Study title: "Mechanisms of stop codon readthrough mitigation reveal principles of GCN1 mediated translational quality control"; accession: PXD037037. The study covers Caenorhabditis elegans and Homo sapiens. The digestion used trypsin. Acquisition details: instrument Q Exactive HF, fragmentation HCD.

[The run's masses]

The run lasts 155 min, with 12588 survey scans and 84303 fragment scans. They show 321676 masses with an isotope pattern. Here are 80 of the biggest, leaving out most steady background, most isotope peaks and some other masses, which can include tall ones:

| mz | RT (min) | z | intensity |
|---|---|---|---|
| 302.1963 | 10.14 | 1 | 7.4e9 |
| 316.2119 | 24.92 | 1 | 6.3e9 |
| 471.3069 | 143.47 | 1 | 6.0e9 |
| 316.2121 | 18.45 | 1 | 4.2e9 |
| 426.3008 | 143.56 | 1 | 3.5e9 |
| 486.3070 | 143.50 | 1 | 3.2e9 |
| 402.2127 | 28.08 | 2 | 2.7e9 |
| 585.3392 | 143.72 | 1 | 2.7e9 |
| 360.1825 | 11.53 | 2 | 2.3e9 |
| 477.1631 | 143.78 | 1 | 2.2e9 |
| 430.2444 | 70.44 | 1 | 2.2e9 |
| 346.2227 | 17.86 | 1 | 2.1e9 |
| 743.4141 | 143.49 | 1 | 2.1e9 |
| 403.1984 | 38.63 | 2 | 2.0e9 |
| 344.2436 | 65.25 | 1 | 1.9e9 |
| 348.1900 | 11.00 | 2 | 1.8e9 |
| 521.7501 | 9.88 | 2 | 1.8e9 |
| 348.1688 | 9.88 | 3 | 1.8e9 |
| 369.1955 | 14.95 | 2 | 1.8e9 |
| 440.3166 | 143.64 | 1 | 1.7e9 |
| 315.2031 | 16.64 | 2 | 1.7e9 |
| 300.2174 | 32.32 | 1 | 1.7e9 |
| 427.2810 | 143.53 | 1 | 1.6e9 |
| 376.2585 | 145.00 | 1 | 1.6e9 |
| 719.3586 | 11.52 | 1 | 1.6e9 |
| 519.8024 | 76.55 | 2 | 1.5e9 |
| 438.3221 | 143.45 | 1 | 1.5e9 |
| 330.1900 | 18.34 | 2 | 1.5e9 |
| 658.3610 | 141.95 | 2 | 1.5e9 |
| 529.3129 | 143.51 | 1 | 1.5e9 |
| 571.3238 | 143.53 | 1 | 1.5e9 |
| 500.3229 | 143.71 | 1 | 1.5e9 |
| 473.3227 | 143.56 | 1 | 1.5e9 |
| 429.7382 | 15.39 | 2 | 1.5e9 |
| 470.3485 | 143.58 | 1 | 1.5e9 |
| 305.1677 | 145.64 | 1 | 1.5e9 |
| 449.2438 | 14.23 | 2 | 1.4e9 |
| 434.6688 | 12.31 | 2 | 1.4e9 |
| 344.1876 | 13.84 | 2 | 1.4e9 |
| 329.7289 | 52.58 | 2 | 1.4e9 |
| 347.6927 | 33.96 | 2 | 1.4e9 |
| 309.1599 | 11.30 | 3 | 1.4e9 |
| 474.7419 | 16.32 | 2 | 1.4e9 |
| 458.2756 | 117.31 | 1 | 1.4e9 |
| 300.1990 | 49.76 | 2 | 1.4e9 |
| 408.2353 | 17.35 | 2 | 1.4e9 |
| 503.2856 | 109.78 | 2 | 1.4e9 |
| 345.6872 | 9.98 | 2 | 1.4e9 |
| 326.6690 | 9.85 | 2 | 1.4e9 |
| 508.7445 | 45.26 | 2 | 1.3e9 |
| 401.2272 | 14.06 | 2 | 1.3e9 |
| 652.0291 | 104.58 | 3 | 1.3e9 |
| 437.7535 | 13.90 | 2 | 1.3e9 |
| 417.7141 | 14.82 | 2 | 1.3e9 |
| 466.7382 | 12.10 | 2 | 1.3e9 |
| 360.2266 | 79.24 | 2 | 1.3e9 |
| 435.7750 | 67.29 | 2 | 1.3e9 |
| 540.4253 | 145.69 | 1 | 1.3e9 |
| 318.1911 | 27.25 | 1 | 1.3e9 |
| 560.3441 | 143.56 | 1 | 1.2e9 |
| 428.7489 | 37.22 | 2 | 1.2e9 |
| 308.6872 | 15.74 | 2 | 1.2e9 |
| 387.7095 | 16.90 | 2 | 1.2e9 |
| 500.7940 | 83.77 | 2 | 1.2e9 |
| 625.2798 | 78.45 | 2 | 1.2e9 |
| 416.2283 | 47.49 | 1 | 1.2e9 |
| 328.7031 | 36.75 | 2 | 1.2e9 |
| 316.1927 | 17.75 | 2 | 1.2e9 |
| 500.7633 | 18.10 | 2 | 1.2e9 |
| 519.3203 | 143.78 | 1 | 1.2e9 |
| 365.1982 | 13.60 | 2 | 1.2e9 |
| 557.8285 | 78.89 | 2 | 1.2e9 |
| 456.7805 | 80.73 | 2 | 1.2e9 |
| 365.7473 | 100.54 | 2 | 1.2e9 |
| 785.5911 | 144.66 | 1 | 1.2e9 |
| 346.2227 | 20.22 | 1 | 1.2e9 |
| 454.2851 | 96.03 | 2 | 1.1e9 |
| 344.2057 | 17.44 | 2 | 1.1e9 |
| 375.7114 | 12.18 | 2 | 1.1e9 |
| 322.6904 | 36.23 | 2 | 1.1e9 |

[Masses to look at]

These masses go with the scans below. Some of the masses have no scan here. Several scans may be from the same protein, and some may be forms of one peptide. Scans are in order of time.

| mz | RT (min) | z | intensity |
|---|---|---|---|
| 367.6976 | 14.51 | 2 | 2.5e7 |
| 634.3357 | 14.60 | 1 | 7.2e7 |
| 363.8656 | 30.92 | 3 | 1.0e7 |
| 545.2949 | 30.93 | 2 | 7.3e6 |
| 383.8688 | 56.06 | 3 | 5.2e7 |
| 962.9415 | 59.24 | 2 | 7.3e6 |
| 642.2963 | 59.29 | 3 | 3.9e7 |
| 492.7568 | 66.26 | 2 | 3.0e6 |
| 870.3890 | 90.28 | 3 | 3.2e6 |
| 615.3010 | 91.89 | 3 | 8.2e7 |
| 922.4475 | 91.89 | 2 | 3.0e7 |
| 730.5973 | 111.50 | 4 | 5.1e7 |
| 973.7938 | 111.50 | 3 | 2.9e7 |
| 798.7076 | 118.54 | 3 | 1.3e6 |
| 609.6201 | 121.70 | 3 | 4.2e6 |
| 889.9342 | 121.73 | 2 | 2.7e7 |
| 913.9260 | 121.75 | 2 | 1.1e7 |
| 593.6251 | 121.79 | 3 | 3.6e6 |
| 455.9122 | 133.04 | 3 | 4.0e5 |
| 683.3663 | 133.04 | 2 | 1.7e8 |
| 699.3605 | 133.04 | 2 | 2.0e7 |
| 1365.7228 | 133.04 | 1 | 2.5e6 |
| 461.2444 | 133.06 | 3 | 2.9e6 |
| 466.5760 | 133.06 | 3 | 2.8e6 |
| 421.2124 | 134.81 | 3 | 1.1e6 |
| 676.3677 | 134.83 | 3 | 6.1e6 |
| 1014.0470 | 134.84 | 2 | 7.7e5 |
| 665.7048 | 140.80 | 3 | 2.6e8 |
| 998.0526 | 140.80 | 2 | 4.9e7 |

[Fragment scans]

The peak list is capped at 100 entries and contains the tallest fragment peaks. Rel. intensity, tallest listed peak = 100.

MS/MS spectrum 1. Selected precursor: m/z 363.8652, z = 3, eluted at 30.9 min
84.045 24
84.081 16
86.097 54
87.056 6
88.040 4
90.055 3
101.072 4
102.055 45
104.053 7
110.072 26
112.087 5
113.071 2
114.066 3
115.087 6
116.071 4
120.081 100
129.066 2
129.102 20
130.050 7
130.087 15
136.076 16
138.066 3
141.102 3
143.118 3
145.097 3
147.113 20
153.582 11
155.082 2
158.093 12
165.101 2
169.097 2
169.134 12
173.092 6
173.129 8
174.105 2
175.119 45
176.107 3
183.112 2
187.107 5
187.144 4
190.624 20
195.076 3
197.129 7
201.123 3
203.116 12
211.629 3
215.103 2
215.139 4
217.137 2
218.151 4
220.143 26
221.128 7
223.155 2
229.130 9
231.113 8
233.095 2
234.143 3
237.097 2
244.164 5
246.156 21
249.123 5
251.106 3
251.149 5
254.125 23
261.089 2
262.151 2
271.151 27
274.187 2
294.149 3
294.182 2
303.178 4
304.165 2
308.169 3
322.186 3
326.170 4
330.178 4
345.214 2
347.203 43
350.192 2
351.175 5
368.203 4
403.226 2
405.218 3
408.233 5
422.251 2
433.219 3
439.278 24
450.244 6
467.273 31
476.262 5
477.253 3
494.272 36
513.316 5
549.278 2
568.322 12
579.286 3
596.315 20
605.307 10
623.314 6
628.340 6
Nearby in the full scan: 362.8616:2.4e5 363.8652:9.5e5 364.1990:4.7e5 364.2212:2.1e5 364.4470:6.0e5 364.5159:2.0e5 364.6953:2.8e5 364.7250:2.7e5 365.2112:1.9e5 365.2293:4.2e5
Assignments: 175.119 -> y1 +R, 246.156 -> y2 +A, 347.203 -> y3 +T, 174.105 -> y3^2, 494.272 -> y4 +F, 623.314 -> y5 +E, 271.151 -> b2 +NR, 368.203 -> b3 +P, 467.273 -> b4 +V, 596.315 -> b5 +E, 158.093 -> y1-NH3, 229.130 -> y2-NH3, 330.178 -> y3-NH3, 165.101 -> y3-H2O^2, 476.262 -> y4-H2O, 605.307 -> y5-H2O, 254.125 -> b2-NH3, 350.192 -> b3-H2O, 351.175 -> b3-NH3, 450.244 -> b4-NH3, 579.286 -> b5-NH3, 87.056 -> a1, 439.278 -> a4, 568.322 -> a5, 145.097 -> int(TA-CO), 155.082 -> int(TA-H2O), 169.134 -> int(PV-CO), 173.092 -> int(TA), 197.129 -> int(PV), 221.128 -> int(FT-CO), 231.113 -> int(FT-H2O), 249.123 -> int(FT), 326.170 -> int(PVE), 84.045 -> imm E-H2O, 102.055 -> imm E, 112.087 -> imm R-NH3, 120.081 -> imm F
What it could be:
1. NRPVEFTAR	firm

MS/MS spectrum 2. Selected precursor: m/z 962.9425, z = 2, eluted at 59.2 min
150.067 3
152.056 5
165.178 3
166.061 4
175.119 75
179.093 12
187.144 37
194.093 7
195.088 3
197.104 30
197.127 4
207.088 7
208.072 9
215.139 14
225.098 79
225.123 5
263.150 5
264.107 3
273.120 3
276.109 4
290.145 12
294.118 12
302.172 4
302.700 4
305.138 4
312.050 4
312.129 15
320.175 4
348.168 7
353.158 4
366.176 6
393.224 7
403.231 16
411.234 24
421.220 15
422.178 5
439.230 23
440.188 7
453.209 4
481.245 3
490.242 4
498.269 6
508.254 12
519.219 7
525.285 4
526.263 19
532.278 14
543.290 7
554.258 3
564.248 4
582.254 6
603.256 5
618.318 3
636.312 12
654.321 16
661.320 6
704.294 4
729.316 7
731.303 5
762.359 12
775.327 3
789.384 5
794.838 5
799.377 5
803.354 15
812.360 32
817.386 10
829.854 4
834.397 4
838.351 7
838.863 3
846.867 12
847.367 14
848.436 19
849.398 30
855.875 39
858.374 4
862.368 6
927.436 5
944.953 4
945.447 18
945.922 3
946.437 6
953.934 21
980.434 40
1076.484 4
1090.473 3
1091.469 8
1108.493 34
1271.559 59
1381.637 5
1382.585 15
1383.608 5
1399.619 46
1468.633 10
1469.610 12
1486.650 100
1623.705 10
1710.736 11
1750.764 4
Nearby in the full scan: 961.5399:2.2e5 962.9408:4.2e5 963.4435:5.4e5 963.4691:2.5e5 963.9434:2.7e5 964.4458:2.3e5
Assignments: 175.119 -> y1 +R, 290.145 -> y2 +D, 403.231 -> y3 +I, 532.278 -> y4 +E, 661.320 -> y5 +E, 762.359 -> y6 +T, 849.398 -> y7 +S, 980.434 -> y8 +M, 1108.493 -> y9 +Q, 1271.559 -> y10 +Y, 1399.619 -> y11 +Q, 1486.650 -> y12 +S, 1623.705 -> y13 +H, 812.360 -> y13^2, 1710.736 -> y14 +S, 855.875 -> y14^2, 215.139 -> b2 +TI, 302.172 -> b3 +S, 439.230 -> b4 +H, 526.263 -> b5 +S, 654.321 -> b6 +Q, 817.386 -> b7 +Y, 945.447 -> b8 +Q, 1076.484 -> b9 +M, 1750.764 -> b15, 273.120 -> y2-NH3, 1090.473 -> y9-H2O, 1091.469 -> y9-NH3, 1382.585 -> y11-NH3, 1468.633 -> y12-H2O, 1469.610 -> y12-NH3, 803.354 -> y13-H2O^2, 846.867 -> y14-H2O^2, 847.367 -> y14-NH3^2, 197.127 -> b2-H2O, 421.220 -> b4-H2O, 508.254 -> b5-H2O, 636.312 -> b6-H2O, 799.377 -> b7-H2O, 927.436 -> b8-H2O, 187.144 -> a2, 411.234 -> a4, 498.269 -> a5, 953.934 -> parent-H2O^2, 197.104 -> int(SH-CO), 207.088 -> int(SH-H2O), 225.098 -> int(SH), 294.118 -> int(SHS-H2O), 312.129 -> int(SHS), 353.158 -> int(HSQ), 440.188 -> int(SHSQ)
What it could be:
1. TISHSQYQMSTEEIDR	firm

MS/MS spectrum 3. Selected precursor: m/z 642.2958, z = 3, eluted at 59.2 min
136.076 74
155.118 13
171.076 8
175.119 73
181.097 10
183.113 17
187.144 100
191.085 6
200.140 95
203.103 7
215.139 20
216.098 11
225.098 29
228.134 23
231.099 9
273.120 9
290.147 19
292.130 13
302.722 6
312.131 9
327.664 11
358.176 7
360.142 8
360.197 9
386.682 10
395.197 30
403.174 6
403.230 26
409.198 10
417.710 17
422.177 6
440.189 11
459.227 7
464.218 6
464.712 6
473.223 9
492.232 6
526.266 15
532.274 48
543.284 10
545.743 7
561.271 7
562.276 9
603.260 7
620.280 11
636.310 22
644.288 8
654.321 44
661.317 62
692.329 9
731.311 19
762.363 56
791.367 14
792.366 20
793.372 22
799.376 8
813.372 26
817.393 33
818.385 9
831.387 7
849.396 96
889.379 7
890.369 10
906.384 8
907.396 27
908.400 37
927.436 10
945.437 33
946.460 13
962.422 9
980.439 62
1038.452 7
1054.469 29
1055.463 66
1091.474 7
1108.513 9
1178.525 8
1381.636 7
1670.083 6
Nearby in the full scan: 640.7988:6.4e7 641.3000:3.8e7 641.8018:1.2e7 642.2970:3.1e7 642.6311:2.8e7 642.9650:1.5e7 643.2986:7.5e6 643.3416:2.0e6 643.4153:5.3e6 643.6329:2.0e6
The same neutral mass as scan 2, at another charge and at about the same time. Recurring here: scan 2's y1, y2, y3, y4, y5, y6, y7 and y8.
Assignments: 175.119 -> y1 +R, 290.147 -> y2 +D, 403.230 -> y3 +I, 532.274 -> y4 +E, 661.317 -> y5 +E, 762.363 -> y6 +T, 849.396 -> y7 +S, 980.439 -> y8 +M, 215.139 -> b2 +TI, 526.266 -> b5 +SHS, 654.321 -> b6 +Q, 327.664 -> b6^2, 817.393 -> b7 +Y, 409.198 -> b7^2, 945.437 -> b8 +Q, 473.223 -> b8^2, 273.120 -> y2-NH3, 644.288 -> y5-NH3, 831.387 -> y7-H2O, 962.422 -> y8-H2O, 1091.474 -> y9-NH3, 545.743 -> y9-H2O^2, 636.310 -> b6-H2O, 799.376 -> b7-H2O, 927.436 -> b8-H2O, 464.218 -> b8-H2O^2, 464.712 -> b8-NH3^2, 187.144 -> a2, 203.103 -> int(TE-CO), 216.098 -> int(SQ), 225.098 -> int(SH), 231.099 -> int(TE), 292.130 -> int(QY), 312.131 -> int(SHS), 360.142 -> int(TEE), 440.189 -> int(SHSQ), 136.076 -> imm Y
What it could be:
1. TISHSQYQMSTEEIDR	firm

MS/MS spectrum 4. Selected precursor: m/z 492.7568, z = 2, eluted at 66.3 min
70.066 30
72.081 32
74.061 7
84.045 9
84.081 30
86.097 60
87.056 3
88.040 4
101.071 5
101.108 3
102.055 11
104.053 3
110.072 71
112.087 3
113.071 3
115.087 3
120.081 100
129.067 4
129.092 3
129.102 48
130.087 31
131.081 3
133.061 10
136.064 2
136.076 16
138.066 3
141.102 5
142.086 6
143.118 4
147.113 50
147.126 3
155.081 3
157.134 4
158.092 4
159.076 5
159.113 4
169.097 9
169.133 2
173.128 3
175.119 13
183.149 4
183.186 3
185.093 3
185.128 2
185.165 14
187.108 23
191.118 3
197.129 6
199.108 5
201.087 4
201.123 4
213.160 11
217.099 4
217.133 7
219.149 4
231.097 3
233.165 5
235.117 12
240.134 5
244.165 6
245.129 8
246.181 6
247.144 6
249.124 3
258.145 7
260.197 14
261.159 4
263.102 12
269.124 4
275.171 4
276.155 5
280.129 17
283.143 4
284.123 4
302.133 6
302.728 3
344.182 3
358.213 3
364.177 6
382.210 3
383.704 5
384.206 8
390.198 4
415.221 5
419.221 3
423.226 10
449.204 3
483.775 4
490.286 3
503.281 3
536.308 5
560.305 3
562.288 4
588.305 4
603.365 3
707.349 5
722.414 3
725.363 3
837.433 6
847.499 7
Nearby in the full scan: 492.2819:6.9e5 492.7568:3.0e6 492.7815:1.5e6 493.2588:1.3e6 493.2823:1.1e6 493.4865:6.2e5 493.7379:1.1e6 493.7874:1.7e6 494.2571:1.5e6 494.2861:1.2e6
Assignments: 147.113 -> y1 +K, 276.155 -> y2 +E, 423.226 -> y3 +F, 536.308 -> y4 +I, 722.414 -> y5 +K(+58.01), 837.433 -> y6 +D, 419.221 -> y6^2, 263.102 -> b2 +FD, 449.204 -> b3 +K(+58.01), 562.288 -> b4 +I, 129.102 -> y1-H2O, 130.087 -> y1-NH3, 258.145 -> y2-H2O, 415.221 -> int(DK(+58.01)I), 84.045 -> imm E-H2O, 84.081 -> imm K-NH3, 86.097 -> imm L/I, 88.040 -> imm D, 101.108 -> imm K, 102.055 -> imm E, 120.081 -> imm F
What it could be:
1. FDK(+58.01)IFEK	fair

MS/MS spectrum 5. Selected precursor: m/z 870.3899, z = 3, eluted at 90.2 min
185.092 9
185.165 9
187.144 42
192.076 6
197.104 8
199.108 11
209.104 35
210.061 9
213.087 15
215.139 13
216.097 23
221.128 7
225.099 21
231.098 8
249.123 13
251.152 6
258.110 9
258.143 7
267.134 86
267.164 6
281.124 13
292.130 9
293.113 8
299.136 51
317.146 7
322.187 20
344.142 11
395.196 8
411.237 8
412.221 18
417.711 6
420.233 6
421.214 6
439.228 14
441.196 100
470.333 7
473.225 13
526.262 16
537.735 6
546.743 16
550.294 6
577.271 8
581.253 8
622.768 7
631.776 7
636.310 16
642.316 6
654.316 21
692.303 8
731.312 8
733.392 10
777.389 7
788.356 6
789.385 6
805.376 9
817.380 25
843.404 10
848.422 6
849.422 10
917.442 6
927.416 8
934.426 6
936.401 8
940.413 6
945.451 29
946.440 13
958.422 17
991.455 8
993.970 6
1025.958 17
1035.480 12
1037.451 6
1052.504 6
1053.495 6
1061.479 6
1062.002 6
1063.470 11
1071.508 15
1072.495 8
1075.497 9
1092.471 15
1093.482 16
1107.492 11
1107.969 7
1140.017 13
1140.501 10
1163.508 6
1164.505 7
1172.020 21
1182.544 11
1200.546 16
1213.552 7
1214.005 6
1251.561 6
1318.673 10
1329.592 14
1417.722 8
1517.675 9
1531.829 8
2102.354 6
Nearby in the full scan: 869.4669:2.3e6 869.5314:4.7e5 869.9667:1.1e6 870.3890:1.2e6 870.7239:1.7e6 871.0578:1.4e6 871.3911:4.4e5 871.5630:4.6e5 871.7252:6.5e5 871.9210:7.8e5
Compared with scan 2, the neutral mass is about 684.28 Da heavier. The peaks in common include scan 2's b2, b4, b5, b6, b7 and b8.
Assignments: 267.134 -> y2 +TF, 843.404 -> y6, 958.422 -> y7 +D, 1071.508 -> y8 +I, 1200.546 -> y9 +E, 1329.592 -> y10 +E, 1517.675 -> y12 +ST, 215.139 -> b2 +TI, 439.228 -> b4 +SH, 526.262 -> b5 +S, 654.316 -> b6 +Q, 817.380 -> b7 +Y, 945.451 -> b8 +Q, 473.225 -> b8^2, 1092.471 -> b9 +M(+15.99), 546.743 -> b9^2, 1025.958 -> b17^2, 1107.492 -> b18^2 +Y, 1172.020 -> b19^2 +E, 249.123 -> y2-H2O, 940.413 -> y7-H2O, 1053.495 -> y8-H2O, 1182.544 -> y9-H2O, 421.214 -> b4-H2O, 636.310 -> b6-H2O, 537.735 -> b9-H2O^2, 581.253 -> b10-H2O^2, 631.776 -> b11-H2O^2, 1163.508 -> b19-NH3^2, 187.144 -> a2, 411.237 -> a4, 789.385 -> a7, 917.442 -> a8, 197.104 -> int(SH-CO), 213.087 -> int(TE-H2O), 216.097 -> int(SQ), 225.099 -> int(SH), 231.098 -> int(TE), 292.130 -> int(QY), 293.113 -> int(YE), 577.271 -> int(RQYE), 1093.482 -> b9 isotope
What it could be:
1. TISHSQYQM(+15.99)STEEIDRQYETF	firm

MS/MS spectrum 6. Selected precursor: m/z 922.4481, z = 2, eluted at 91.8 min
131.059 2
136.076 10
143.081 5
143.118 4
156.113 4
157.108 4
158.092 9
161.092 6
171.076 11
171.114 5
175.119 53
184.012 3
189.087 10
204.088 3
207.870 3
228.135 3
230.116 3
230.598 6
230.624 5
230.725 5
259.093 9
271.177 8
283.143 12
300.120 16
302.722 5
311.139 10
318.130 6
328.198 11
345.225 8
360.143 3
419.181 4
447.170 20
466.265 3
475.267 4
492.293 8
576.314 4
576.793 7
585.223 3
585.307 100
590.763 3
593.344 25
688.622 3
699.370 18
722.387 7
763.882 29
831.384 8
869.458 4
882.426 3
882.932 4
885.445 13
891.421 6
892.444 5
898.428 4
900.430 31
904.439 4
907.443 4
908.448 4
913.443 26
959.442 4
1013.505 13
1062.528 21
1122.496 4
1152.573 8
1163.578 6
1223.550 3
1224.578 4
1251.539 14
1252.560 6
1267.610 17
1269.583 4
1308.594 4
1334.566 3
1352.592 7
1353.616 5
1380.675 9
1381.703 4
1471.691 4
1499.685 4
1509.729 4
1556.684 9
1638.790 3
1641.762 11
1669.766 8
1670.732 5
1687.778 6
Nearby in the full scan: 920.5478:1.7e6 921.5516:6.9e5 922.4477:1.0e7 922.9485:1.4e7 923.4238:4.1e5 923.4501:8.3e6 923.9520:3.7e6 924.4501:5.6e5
Assignments: 175.119 -> y1 +R, 345.225 -> y3 +GL, 492.293 -> y4 +F, 593.344 -> y5 +T, 722.387 -> y6 +E, 885.445 -> y7 +Y, 1013.505 -> y8 +Q, 585.307 -> y9^2 +R, 699.370 -> y11^2 +ID, 763.882 -> y12^2 +E, 189.087 -> b2 +ST, 318.130 -> b3 +E, 447.170 -> b4 +E, 831.384 -> b7 +IDR, 959.442 -> b8 +Q, 1122.496 -> b9 +Y, 1251.539 -> b10 +E, 1352.592 -> b11 +T, 1556.684 -> b13 +FG, 1669.766 -> b14 +L, 157.108 -> y1-H2O, 158.092 -> y1-NH3, 271.177 -> y2-NH3, 328.198 -> y3-NH3, 475.267 -> y4-NH3, 576.314 -> y5-NH3, 1152.573 -> y9-NH3, 576.793 -> y9-NH3^2, 1267.610 -> y10-NH3, 1509.729 -> y12-NH3, 1638.790 -> y13-NH3, 171.076 -> b2-H2O, 300.120 -> b3-H2O, 161.092 -> a2, 1223.550 -> a10, 913.443 -> parent-H2O^2, 143.118 -> int(GL-CO), 171.114 -> int(GL), 259.093 -> int(EE), 360.143 -> int(TEE), 136.076 -> imm Y
What it could be:
1. STEEIDRQYETFGLR	firm

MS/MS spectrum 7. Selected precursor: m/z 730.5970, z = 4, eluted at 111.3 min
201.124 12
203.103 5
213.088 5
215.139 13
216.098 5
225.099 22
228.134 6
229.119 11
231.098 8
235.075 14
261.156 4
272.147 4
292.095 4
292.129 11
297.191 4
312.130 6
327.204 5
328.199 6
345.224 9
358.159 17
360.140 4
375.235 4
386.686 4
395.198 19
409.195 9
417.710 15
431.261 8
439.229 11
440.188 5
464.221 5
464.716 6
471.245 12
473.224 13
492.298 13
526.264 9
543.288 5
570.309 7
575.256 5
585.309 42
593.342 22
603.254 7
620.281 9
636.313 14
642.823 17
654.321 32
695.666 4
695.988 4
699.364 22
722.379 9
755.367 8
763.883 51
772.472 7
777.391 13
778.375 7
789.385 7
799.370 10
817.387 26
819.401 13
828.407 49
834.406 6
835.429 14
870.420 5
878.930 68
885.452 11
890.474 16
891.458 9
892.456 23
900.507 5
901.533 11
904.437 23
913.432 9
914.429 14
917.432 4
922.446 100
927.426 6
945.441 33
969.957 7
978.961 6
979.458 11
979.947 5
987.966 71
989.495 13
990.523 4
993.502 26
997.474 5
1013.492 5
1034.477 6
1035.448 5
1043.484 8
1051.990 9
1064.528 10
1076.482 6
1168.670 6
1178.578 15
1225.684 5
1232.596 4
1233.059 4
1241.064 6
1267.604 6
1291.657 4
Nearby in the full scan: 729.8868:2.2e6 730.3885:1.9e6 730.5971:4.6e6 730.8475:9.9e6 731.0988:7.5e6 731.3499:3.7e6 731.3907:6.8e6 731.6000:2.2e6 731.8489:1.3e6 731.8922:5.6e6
Relative to scan 2, the neutral mass is about 994.49 Da heavier. Shared peaks include that scan's b2, b4, b5, b6, b7, b8 and b9.
Assignments: 345.224 -> y3 +GLR, 492.298 -> y4 +F, 593.342 -> y5 +T, 722.379 -> y6 +E, 885.452 -> y7 +Y, 1013.492 -> y8 +Q, 585.309 -> y9^2 +R, 642.823 -> y10^2 +D, 699.364 -> y11^2 +I, 763.883 -> y12^2 +E, 828.407 -> y13^2 +E, 878.930 -> y14^2 +T, 922.446 -> y15^2 +S, 987.966 -> y16^2 +M, 1051.990 -> y17^2 +Q, 1241.064 -> y20^2 +SQY, 215.139 -> b2 +TI, 439.229 -> b4 +SH, 526.264 -> b5 +S, 654.321 -> b6 +Q, 817.387 -> b7 +Y, 409.195 -> b7^2, 945.441 -> b8 +Q, 473.224 -> b8^2, 1076.482 -> b9 +M, 328.199 -> y3-NH3, 1267.604 -> y10-NH3, 755.367 -> y12-NH3^2, 819.401 -> y13-H2O^2, 870.420 -> y14-NH3^2, 913.432 -> y15-H2O^2, 978.961 -> y16-H2O^2, 979.458 -> y16-NH3^2, 1043.484 -> y17-NH3^2, 636.313 -> b6-H2O, 799.370 -> b7-H2O, 927.426 -> b8-H2O, 464.221 -> b8-H2O^2, 464.716 -> b8-NH3^2, 789.385 -> a7, 201.124 -> int(IS), 203.103 -> int(TE-CO), 213.088 -> int(TE-H2O), 216.098 -> int(SQ), 225.099 -> int(SH), 229.119 -> int(ID), 231.098 -> int(TE), 292.129 -> int(QY), 312.130 -> int(SHS), 358.159 -> int(EID), 360.140 -> int(TEE), 440.188 -> int(SHSQ)
What it could be:
1. TISHSQYQMSTEEIDRQYETFGLR	firm
Another precursor seems to contribute: AVINATGPFTDSIR [z=2] - 375.235 -> y3, 835.429 -> y7, 892.456 -> y8, 993.502 -> y9, 1178.578 -> y11, 1291.657 -> y12

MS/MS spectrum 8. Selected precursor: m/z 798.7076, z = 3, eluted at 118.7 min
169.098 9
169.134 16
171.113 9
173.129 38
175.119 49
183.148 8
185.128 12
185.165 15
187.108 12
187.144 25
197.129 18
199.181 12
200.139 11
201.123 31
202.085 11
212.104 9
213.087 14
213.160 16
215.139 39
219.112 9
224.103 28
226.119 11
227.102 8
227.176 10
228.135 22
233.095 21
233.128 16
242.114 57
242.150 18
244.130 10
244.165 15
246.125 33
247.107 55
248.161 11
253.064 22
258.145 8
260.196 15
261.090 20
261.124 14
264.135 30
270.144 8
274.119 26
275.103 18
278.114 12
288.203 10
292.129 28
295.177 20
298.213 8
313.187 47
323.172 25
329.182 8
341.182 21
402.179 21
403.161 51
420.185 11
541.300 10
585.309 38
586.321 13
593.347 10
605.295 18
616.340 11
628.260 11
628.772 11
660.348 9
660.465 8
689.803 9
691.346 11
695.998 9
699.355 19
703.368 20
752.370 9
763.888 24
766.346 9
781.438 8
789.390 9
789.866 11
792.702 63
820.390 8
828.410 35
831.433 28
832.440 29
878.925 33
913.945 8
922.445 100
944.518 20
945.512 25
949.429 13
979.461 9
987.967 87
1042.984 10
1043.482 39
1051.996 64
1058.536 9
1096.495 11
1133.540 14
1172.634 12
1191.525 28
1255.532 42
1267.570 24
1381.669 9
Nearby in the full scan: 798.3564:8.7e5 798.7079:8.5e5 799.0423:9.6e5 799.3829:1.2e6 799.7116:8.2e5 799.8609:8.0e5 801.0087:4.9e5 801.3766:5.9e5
Against scan 7, this peptide measures about 525.26 Da lighter. Recurring here: scan 7's y9^2, y11^2, y12^2, y13^2, y14^2, y15^2, y16^2 and y17^2. Moved by the same mass: scan 7's b7 to 292.129 (b2 here), b8 to 420.185 (b3 here).
Assignments: 175.119 -> y1 +R, 288.203 -> y2 +L, 593.347 -> y5 +TFG, 585.309 -> y9^2, 699.355 -> y11^2 +ID, 763.888 -> y12^2 +E, 828.410 -> y13^2 +E, 878.925 -> y14^2 +T, 922.445 -> y15^2 +S, 987.967 -> y16^2 +M, 1051.996 -> y17^2 +Q, 1133.540 -> y18^2 +Y, 292.129 -> b2 +QY, 420.185 -> b3 +Q, 913.945 -> y15-NH3^2, 979.461 -> y16-NH3^2, 1042.984 -> y17-H2O^2, 1043.482 -> y17-NH3^2, 274.119 -> b2-H2O, 275.103 -> b2-NH3, 402.179 -> b3-H2O, 403.161 -> b3-NH3, 264.135 -> a2, 792.702 -> parent-H2O^3
What it could be:
1. QYQMSTEEIDRQYETFGLR	firm

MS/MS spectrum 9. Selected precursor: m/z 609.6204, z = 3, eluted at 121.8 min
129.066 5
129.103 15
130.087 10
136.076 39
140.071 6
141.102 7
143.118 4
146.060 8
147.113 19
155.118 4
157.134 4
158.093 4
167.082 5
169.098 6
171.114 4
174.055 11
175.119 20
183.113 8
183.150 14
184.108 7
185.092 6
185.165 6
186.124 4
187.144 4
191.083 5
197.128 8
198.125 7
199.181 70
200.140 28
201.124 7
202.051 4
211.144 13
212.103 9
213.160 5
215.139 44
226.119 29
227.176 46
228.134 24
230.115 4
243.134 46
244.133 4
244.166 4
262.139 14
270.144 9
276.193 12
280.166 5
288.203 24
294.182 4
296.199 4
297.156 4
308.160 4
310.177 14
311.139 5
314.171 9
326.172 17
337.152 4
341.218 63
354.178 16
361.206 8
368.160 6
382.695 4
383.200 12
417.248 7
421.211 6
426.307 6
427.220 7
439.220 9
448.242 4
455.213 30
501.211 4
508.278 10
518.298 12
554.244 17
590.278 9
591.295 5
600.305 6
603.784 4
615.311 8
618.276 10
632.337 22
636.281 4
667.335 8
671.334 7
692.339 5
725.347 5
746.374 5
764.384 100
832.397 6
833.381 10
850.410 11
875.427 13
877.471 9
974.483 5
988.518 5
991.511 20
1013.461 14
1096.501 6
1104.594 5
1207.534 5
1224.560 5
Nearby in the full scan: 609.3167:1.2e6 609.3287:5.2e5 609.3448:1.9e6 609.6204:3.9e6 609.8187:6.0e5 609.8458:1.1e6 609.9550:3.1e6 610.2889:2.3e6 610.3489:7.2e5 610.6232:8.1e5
Assignments: 175.119 -> y1 +R, 288.203 -> y2 +L, 417.248 -> y3 +E, 518.298 -> y4 +T, 632.337 -> y5 +N, 850.410 -> y6 +W(+31.99), 1013.461 -> y7 +Y, 243.134 -> b2 +LE, 314.171 -> b3 +A, 667.335 -> b6 +PQQ, 158.093 -> y1-NH3, 615.311 -> y5-NH3, 308.160 -> y5-NH3^2, 832.397 -> y6-H2O, 833.381 -> y6-NH3, 1096.501 -> y8-CH4SO, 1224.560 -> y9-CH4SO, 636.281 -> y9-NH3^2, 215.139 -> a2, 297.156 -> int(APQ), 354.178 -> int(PQQ), 501.211 -> int(PQQM(+15.99)), 136.076 -> imm Y
What it could be:
1. LEAPQQM(+15.99)YW(+31.99)NTELR	good

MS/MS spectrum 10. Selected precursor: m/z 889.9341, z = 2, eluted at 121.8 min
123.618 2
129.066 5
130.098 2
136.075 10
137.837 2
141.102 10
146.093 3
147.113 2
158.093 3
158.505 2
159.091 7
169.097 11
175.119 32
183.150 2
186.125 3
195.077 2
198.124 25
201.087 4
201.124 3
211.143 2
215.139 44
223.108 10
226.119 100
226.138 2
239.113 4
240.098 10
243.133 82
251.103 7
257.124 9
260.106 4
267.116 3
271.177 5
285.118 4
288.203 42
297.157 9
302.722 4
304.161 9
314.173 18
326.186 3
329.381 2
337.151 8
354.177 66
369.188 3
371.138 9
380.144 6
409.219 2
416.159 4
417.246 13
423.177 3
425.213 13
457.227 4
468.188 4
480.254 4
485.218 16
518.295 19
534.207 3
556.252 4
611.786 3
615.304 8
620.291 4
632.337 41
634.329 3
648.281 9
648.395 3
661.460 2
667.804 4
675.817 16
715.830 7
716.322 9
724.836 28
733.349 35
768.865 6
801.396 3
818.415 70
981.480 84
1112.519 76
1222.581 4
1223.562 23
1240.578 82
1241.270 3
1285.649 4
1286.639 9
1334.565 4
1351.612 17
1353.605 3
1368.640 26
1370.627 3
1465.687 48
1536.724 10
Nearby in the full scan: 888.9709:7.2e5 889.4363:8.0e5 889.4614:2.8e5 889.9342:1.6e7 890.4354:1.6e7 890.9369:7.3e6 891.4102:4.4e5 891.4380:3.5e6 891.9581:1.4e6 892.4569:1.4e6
Against scan 9, this peptide measures about 47.99 Da lighter. The peaks in common include that scan's b2, b3, y1, y2, y3, y4 and y5.
Assignments: 175.119 -> y1 +R, 288.203 -> y2 +L, 417.246 -> y3 +E, 518.295 -> y4 +T, 632.337 -> y5 +N, 818.415 -> y6 +W, 981.480 -> y7 +Y, 1112.519 -> y8 +M, 1240.578 -> y9 +Q, 1368.640 -> y10 +Q, 1465.687 -> y11 +P, 733.349 -> y11^2, 1536.724 -> y12 +A, 768.865 -> y12^2, 243.133 -> b2 +LE, 314.173 -> b3 +A, 158.093 -> y1-NH3, 271.177 -> y2-NH3, 615.304 -> y5-NH3, 801.396 -> y6-NH3, 1223.562 -> y9-NH3, 611.786 -> y9-H2O^2, 1351.612 -> y10-NH3, 675.817 -> y10-H2O^2, 724.836 -> y11-NH3^2, 215.139 -> a2, 141.102 -> int(AP-CO), 169.097 -> int(AP), 198.124 -> int(PQ-CO), 201.087 -> int(EA), 226.119 -> int(PQ), 257.124 -> int(QQ), 260.106 -> int(QM), 297.157 -> int(APQ), 354.177 -> int(PQQ), 425.213 -> int(APQQ), 485.218 -> int(PQQM), 648.281 -> int(PQQMY), 136.075 -> imm Y, 159.091 -> imm W
What it could be:
1. LEAPQQMYWNTELR	firm

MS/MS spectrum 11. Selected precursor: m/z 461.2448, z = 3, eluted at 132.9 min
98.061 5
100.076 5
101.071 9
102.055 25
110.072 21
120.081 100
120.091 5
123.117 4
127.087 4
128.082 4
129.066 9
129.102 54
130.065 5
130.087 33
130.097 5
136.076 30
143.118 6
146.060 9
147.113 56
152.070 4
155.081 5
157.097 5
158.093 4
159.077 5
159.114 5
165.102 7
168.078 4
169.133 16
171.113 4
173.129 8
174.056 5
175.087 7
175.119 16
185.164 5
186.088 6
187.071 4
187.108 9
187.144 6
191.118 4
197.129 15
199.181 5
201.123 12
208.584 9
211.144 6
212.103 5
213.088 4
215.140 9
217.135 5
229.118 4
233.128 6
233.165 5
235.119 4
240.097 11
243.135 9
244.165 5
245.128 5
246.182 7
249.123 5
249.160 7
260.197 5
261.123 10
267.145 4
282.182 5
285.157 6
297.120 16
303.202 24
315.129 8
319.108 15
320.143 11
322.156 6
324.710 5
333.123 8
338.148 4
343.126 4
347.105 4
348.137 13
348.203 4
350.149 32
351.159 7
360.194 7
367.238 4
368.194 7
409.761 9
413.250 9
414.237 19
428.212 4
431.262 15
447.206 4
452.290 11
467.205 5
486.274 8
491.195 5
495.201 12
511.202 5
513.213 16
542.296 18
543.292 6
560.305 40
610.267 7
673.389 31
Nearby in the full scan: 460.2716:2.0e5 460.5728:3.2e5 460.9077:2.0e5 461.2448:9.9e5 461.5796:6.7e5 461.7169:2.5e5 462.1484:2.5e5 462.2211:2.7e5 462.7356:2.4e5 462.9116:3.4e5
Assignments: 147.113 -> y1 +K, 246.182 -> y2 +V, 303.202 -> y3 +G, 431.262 -> y4 +Q, 560.305 -> y5 +E, 673.389 -> y6 +I, 350.149 -> b2 +FW(+15.99), 513.213 -> b3 +Y, 610.267 -> b4 +P, 129.102 -> y1-H2O, 130.087 -> y1-NH3, 413.250 -> y4-H2O, 414.237 -> y4-NH3, 542.296 -> y5-H2O, 495.201 -> b3-H2O, 322.156 -> a2, 157.097 -> int(GV), 158.093 -> int(QG-CO), 169.133 -> int(PV-CO), 186.088 -> int(QG), 197.129 -> int(PV), 215.140 -> int(IE-CO), 233.128 -> int(YP-CO), 243.135 -> int(IE), 261.123 -> int(YP), 285.157 -> int(QGV), 297.120 -> int(EQG-H2O), 315.129 -> int(EQG), 360.194 -> int(YPV), 428.212 -> int(IEQG), 101.071 -> imm Q, 102.055 -> imm E, 120.081 -> imm F, 136.076 -> imm Y
What it could be:
1. FW(+15.99)YPVIEQGVK	fair

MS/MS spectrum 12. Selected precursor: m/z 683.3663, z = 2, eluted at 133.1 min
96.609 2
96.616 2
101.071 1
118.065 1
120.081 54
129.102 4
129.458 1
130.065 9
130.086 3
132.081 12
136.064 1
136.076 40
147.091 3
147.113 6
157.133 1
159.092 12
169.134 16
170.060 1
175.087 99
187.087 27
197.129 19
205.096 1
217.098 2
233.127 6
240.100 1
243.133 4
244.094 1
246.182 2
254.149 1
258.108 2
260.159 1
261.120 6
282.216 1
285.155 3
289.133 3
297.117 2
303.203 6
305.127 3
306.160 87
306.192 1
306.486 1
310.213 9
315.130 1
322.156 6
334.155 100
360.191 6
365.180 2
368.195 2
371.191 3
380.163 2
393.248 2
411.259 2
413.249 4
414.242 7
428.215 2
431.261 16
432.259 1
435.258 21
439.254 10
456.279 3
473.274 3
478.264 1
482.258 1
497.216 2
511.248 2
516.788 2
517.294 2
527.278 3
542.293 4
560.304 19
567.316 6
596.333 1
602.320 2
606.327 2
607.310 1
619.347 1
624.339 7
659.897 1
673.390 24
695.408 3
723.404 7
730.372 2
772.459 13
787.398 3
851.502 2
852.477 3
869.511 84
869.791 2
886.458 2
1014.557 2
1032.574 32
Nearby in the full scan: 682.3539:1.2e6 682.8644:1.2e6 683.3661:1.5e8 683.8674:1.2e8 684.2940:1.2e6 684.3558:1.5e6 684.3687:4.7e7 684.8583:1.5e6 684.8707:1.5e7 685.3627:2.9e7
Assignments: 147.113 -> y1 +K, 246.182 -> y2 +V, 303.203 -> y3 +G, 431.261 -> y4 +Q, 560.304 -> y5 +E, 673.390 -> y6 +I, 772.459 -> y7 +V, 869.511 -> y8 +P, 435.258 -> y8^2, 1032.574 -> y9 +Y, 516.788 -> y9^2, 334.155 -> b2 +FW, 497.216 -> b3 +Y, 129.102 -> y1-H2O, 130.086 -> y1-NH3, 413.249 -> y4-H2O, 542.293 -> y5-H2O, 851.502 -> y8-H2O, 852.477 -> y8-NH3, 1014.557 -> y9-H2O, 306.160 -> a2, 169.134 -> int(PV-CO), 197.129 -> int(PV), 240.100 -> int(EQ-H2O), 243.133 -> int(IE), 258.108 -> int(EQ), 285.155 -> int(QGV), 297.117 -> int(EQG-H2O), 310.213 -> int(PVI), 315.130 -> int(EQG), 360.191 -> int(YPV), 371.191 -> int(IEQ), 428.215 -> int(IEQG), 439.254 -> int(PVIE), 473.274 -> int(YPVI), 567.316 -> int(PVIEQ), 624.339 -> int(PVIEQG), 101.071 -> imm Q, 120.081 -> imm F, 136.076 -> imm Y, 159.092 -> imm W, 517.294 -> y9^2 isotope
What it could be:
1. FWYPVIEQGVK	firm

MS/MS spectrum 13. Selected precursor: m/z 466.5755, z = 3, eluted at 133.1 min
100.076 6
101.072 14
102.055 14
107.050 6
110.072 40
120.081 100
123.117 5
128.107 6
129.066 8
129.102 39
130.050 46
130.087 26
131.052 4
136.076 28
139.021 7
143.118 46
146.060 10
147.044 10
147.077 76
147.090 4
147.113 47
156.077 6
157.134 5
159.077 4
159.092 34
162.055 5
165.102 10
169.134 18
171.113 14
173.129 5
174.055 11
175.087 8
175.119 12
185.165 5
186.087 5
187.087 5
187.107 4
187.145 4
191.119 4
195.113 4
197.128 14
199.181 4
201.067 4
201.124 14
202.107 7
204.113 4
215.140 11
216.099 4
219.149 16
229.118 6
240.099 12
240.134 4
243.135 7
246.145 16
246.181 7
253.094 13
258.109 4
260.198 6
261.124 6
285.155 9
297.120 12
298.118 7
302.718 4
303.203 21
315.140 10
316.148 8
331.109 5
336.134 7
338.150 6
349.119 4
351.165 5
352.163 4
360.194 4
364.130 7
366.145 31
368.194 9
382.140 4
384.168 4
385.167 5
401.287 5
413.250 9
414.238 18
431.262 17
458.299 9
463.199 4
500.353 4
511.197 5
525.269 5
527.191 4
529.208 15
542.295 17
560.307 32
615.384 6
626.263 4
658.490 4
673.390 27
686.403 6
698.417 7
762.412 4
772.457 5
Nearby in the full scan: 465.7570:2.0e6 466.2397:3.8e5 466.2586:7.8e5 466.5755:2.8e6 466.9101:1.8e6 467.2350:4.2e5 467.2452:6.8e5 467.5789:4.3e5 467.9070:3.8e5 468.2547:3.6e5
Relative to scan 12, this peptide measures about 31.99 Da heavier. Recurring here: scan 12's y1, y2, y3, y4, y5, y6 and y7. Moved by the same mass: scan 12's b2 to 366.145, b3 to 529.208.
Assignments: 147.113 -> y1 +K, 246.181 -> y2 +V, 303.203 -> y3 +G, 431.262 -> y4 +Q, 560.307 -> y5 +E, 673.390 -> y6 +I, 772.457 -> y7 +V, 366.145 -> b2 +FW(+31.99), 529.208 -> b3 +Y, 626.263 -> b4 +P, 129.102 -> y1-H2O, 130.087 -> y1-NH3, 413.250 -> y4-H2O, 414.238 -> y4-NH3, 542.295 -> y5-H2O, 511.197 -> b3-H2O, 338.150 -> a2, 285.155 -> int(QGV), 360.194 -> int(YPV), 101.072 -> imm Q, 102.055 -> imm E, 120.081 -> imm F, 136.076 -> imm Y, 159.092 -> imm W
What it could be:
1. FW(+31.99)YPVIEQGVK	good

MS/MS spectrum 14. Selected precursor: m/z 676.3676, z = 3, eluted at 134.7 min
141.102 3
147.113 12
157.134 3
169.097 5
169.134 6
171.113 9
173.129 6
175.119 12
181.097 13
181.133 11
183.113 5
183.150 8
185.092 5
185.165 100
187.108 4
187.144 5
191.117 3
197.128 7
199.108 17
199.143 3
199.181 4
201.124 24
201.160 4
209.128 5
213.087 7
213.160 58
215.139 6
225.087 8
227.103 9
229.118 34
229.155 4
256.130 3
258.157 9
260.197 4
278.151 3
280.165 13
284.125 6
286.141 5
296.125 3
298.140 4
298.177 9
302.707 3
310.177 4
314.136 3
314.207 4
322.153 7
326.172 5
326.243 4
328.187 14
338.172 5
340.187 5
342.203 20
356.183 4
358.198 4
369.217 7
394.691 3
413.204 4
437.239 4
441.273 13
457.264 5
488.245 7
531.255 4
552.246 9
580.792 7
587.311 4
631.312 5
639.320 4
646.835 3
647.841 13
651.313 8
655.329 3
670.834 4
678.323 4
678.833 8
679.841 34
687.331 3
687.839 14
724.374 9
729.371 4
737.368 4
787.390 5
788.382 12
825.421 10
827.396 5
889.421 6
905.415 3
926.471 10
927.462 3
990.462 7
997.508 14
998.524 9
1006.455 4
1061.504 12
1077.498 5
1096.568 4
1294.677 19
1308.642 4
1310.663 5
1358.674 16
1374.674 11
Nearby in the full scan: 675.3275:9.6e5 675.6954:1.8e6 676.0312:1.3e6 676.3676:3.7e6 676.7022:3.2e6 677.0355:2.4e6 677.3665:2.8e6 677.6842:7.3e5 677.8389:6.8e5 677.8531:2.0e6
Assignments: 175.119 -> y1 +R, 905.415 -> y7, 1006.455 -> y8 +T, 1077.498 -> y9 +A, 639.320 -> y11^2 +TV, 1374.674 -> y12 +P, 687.839 -> y12^2, 737.368 -> y13^2 +V, 213.160 -> b2 +LV, 326.243 -> b3 +L, 441.273 -> b4 +D, 678.833 -> y12-H2O^2, 185.165 -> a2, 280.165 -> int(VPT-H2O), 298.177 -> int(VPT), 328.187 -> int(VLD), 342.203 -> int(LDI), 369.217 -> int(PTVA)
What it could be:
1. LVLDIVPTVATTHVTEM(+31.99)R	good

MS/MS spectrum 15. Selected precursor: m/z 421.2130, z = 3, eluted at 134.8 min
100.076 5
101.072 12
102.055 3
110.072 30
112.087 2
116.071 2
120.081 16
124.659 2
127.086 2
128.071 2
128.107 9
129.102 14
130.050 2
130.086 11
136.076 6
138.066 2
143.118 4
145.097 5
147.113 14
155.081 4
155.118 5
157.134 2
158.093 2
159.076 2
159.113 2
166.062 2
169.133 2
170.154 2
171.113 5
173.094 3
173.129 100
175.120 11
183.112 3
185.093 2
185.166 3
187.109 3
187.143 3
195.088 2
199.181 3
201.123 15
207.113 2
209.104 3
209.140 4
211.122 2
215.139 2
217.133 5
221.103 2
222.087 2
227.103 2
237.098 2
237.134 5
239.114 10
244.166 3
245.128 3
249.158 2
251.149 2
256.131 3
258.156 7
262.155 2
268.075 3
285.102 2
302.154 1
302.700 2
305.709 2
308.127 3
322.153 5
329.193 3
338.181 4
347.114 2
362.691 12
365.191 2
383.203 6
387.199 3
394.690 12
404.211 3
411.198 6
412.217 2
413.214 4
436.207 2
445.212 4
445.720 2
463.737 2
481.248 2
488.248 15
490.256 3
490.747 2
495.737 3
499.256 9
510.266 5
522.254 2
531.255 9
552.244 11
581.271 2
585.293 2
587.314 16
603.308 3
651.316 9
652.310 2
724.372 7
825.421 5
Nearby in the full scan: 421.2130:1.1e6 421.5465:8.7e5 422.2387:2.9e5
Assignments: 175.120 -> y1 +R, 322.153 -> y2 +M(+15.99), 552.244 -> y4 +TE, 651.316 -> y5 +V, 394.690 -> y6^2 +H, 445.212 -> y7^2 +T, 495.737 -> y8^2 +T, 531.255 -> y9^2 +A, 201.123 -> b2 +TV, 158.093 -> y1-NH3, 258.156 -> y2-CH4SO, 387.199 -> y3-CH4SO, 488.248 -> y4-CH4SO, 587.314 -> y5-CH4SO, 724.372 -> y6-CH4SO, 362.691 -> y6-CH4SO^2, 825.421 -> y7-CH4SO, 413.214 -> y7-CH4SO^2, 436.207 -> y7-H2O^2, 463.737 -> y8-CH4SO^2, 499.256 -> y9-CH4SO^2, 522.254 -> y9-H2O^2, 183.112 -> b2-H2O, 173.129 -> a2, 244.166 -> a3, 338.181 -> int(THV), 411.198 -> int(ATTH), 102.055 -> imm E, 110.072 -> imm H, 112.087 -> imm R-NH3
What it could be:
1. TVATTHVTEM(+15.99)R	firm

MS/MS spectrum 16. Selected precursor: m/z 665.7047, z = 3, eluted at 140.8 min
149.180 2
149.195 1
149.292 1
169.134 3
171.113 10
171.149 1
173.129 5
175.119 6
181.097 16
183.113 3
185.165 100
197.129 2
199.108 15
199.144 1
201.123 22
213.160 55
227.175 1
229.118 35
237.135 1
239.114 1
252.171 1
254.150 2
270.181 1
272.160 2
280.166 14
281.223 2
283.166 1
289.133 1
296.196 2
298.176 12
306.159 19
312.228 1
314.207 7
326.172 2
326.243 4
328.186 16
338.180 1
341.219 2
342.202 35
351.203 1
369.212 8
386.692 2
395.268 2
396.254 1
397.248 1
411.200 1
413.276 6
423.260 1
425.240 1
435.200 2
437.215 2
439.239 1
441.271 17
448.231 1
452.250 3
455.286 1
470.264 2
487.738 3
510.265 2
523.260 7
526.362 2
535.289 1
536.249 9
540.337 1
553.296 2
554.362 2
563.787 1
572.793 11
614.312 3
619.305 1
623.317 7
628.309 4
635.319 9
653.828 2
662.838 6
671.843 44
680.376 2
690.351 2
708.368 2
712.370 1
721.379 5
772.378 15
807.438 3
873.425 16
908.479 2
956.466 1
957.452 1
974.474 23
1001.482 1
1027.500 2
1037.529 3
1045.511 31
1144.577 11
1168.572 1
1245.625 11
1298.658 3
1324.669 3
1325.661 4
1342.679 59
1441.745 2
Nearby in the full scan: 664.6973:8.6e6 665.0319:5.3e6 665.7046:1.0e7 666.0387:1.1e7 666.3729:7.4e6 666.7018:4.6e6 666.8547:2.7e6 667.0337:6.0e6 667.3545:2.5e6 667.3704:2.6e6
Relative to scan 14, this peptide measures about 31.99 Da lighter. The peaks in common include scan 14's b2, b3, b4 and y1. Moved by the same mass, divided by the ion's charge: scan 14's y7 to 873.425, y8 to 974.474, y9 to 1045.511, y11^2 to 623.317, y12 to 1342.679.
Assignments: 175.119 -> y1 +R, 306.159 -> y2 +M, 435.200 -> y3 +E, 536.249 -> y4 +T, 635.319 -> y5 +V, 772.378 -> y6 +H, 386.692 -> y6^2, 873.425 -> y7 +T, 437.215 -> y7^2, 974.474 -> y8 +T, 487.738 -> y8^2, 1045.511 -> y9 +A, 523.260 -> y9^2, 1144.577 -> y10 +V, 572.793 -> y10^2, 1245.625 -> y11 +T, 623.317 -> y11^2, 1342.679 -> y12 +P, 671.843 -> y12^2, 1441.745 -> y13 +V, 721.379 -> y13^2, 213.160 -> b2 +LV, 326.243 -> b3 +L, 441.271 -> b4 +D, 289.133 -> y2-NH3, 956.466 -> y8-H2O, 957.452 -> y8-NH3, 1027.500 -> y9-H2O, 563.787 -> y10-H2O^2, 614.312 -> y11-H2O^2, 1324.669 -> y12-H2O, 1325.661 -> y12-NH3, 662.838 -> y12-H2O^2, 712.370 -> y13-H2O^2, 423.260 -> b4-H2O, 185.165 -> a2, 413.276 -> a4, 169.134 -> int(VP-CO), 171.113 -> int(VA), 173.129 -> int(TV-CO), 181.097 -> int(PT-H2O), 183.113 -> int(TV-H2O), 197.129 -> int(VP), 199.108 -> int(PT), 201.123 -> int(TV), 229.118 -> int(LD), 237.135 -> int(HV), 239.114 -> int(TH), 254.150 -> int(TVA-H2O), 272.160 -> int(TVA), 280.166 -> int(VPT-H2O), 298.176 -> int(VPT), 328.186 -> int(VLD), 338.180 -> int(THV), 342.202 -> int(LDI), 369.212 -> int(PTVA), 397.248 -> int(VPTV), 411.200 -> int(ATTH), 425.240 -> int(DIVP), 470.264 -> int(PTVAT)
What it could be:
1. LVLDIVPTVATTHVTEMR	firm

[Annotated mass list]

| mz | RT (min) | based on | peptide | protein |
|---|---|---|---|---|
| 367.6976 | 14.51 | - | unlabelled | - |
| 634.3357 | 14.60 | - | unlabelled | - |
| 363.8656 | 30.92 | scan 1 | NRPVEFTAR | vit-5 (or a close relative) |
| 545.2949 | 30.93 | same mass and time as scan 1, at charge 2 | NRPVEFTAR | vit-5 (or a close relative) |
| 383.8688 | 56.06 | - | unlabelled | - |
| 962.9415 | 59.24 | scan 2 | TISHSQYQMSTEEIDR | vit-5 (or a close relative) |
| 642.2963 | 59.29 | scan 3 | TISHSQYQMSTEEIDR | vit-5 (or a close relative) |
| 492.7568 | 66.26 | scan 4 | FDK(+58.01)IFEK (uncertain) | vit-5 (or a close relative), if the peptide is right |
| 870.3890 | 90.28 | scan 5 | TISHSQYQM(+15.99)STEEIDRQYETF | vit-5 (or a close relative) |
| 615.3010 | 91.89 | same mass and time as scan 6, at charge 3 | STEEIDRQYETFGLR | vit-5 (or a close relative) |
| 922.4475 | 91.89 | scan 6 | STEEIDRQYETFGLR | vit-5 (or a close relative) |
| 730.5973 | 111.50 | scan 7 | TISHSQYQMSTEEIDRQYETFGLR | vit-5 (or a close relative) |
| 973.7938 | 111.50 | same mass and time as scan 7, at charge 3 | TISHSQYQMSTEEIDRQYETFGLR | vit-5 (or a close relative) |
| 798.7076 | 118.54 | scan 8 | QYQMSTEEIDRQYETFGLR | vit-5 (or a close relative) |
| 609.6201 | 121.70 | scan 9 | LEAPQQM(+15.99)YW(+31.99)NTELR | vit-5 (or a close relative) |
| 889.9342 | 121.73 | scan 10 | LEAPQQMYWNTELR | vit-5 (or a close relative) |
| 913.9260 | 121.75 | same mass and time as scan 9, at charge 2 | LEAPQQM(+15.99)YW(+31.99)NTELR | vit-5 (or a close relative) |
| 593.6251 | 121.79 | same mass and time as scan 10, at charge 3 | LEAPQQMYWNTELR | vit-5 (or a close relative) |
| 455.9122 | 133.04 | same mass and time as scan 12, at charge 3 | FWYPVIEQGVK | vit-5 (or a close relative) |
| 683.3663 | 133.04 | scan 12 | FWYPVIEQGVK | vit-5 (or a close relative) |
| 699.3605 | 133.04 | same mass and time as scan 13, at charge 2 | FW(+31.99)YPVIEQGVK | vit-5 (or a close relative) |
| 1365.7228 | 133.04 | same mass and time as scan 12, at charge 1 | FWYPVIEQGVK | vit-5 (or a close relative) |
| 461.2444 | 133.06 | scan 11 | FW(+15.99)YPVIEQGVK (uncertain) | vit-5 (or a close relative), if the peptide is right |
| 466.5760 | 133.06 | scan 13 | FW(+31.99)YPVIEQGVK | vit-5 (or a close relative) |
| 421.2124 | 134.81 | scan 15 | TVATTHVTEM(+15.99)R | vit-5 (or a close relative) |
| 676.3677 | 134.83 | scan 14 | LVLDIVPTVATTHVTEM(+31.99)R | vit-5 (or a close relative) |
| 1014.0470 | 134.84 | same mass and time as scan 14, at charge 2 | LVLDIVPTVATTHVTEM(+31.99)R | vit-5 (or a close relative) |
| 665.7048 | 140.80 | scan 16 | LVLDIVPTVATTHVTEMR | vit-5 (or a close relative) |
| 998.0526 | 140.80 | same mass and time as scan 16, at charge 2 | LVLDIVPTVATTHVTEMR | vit-5 (or a close relative) |

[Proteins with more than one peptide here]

- Scans 1, 2, 3, 5, 6, 7, 8, 9, 10, 12, 13, 14, 15 and 16: 10 peptides of Vitellogenin-5 (vit-5, P06125). These scans cover residues 866-894, 961-984, 1015-1023 and 1082-1095 of its 1603 residues. Each could also come from a close relative. Scans 4 and 11 may belong here too.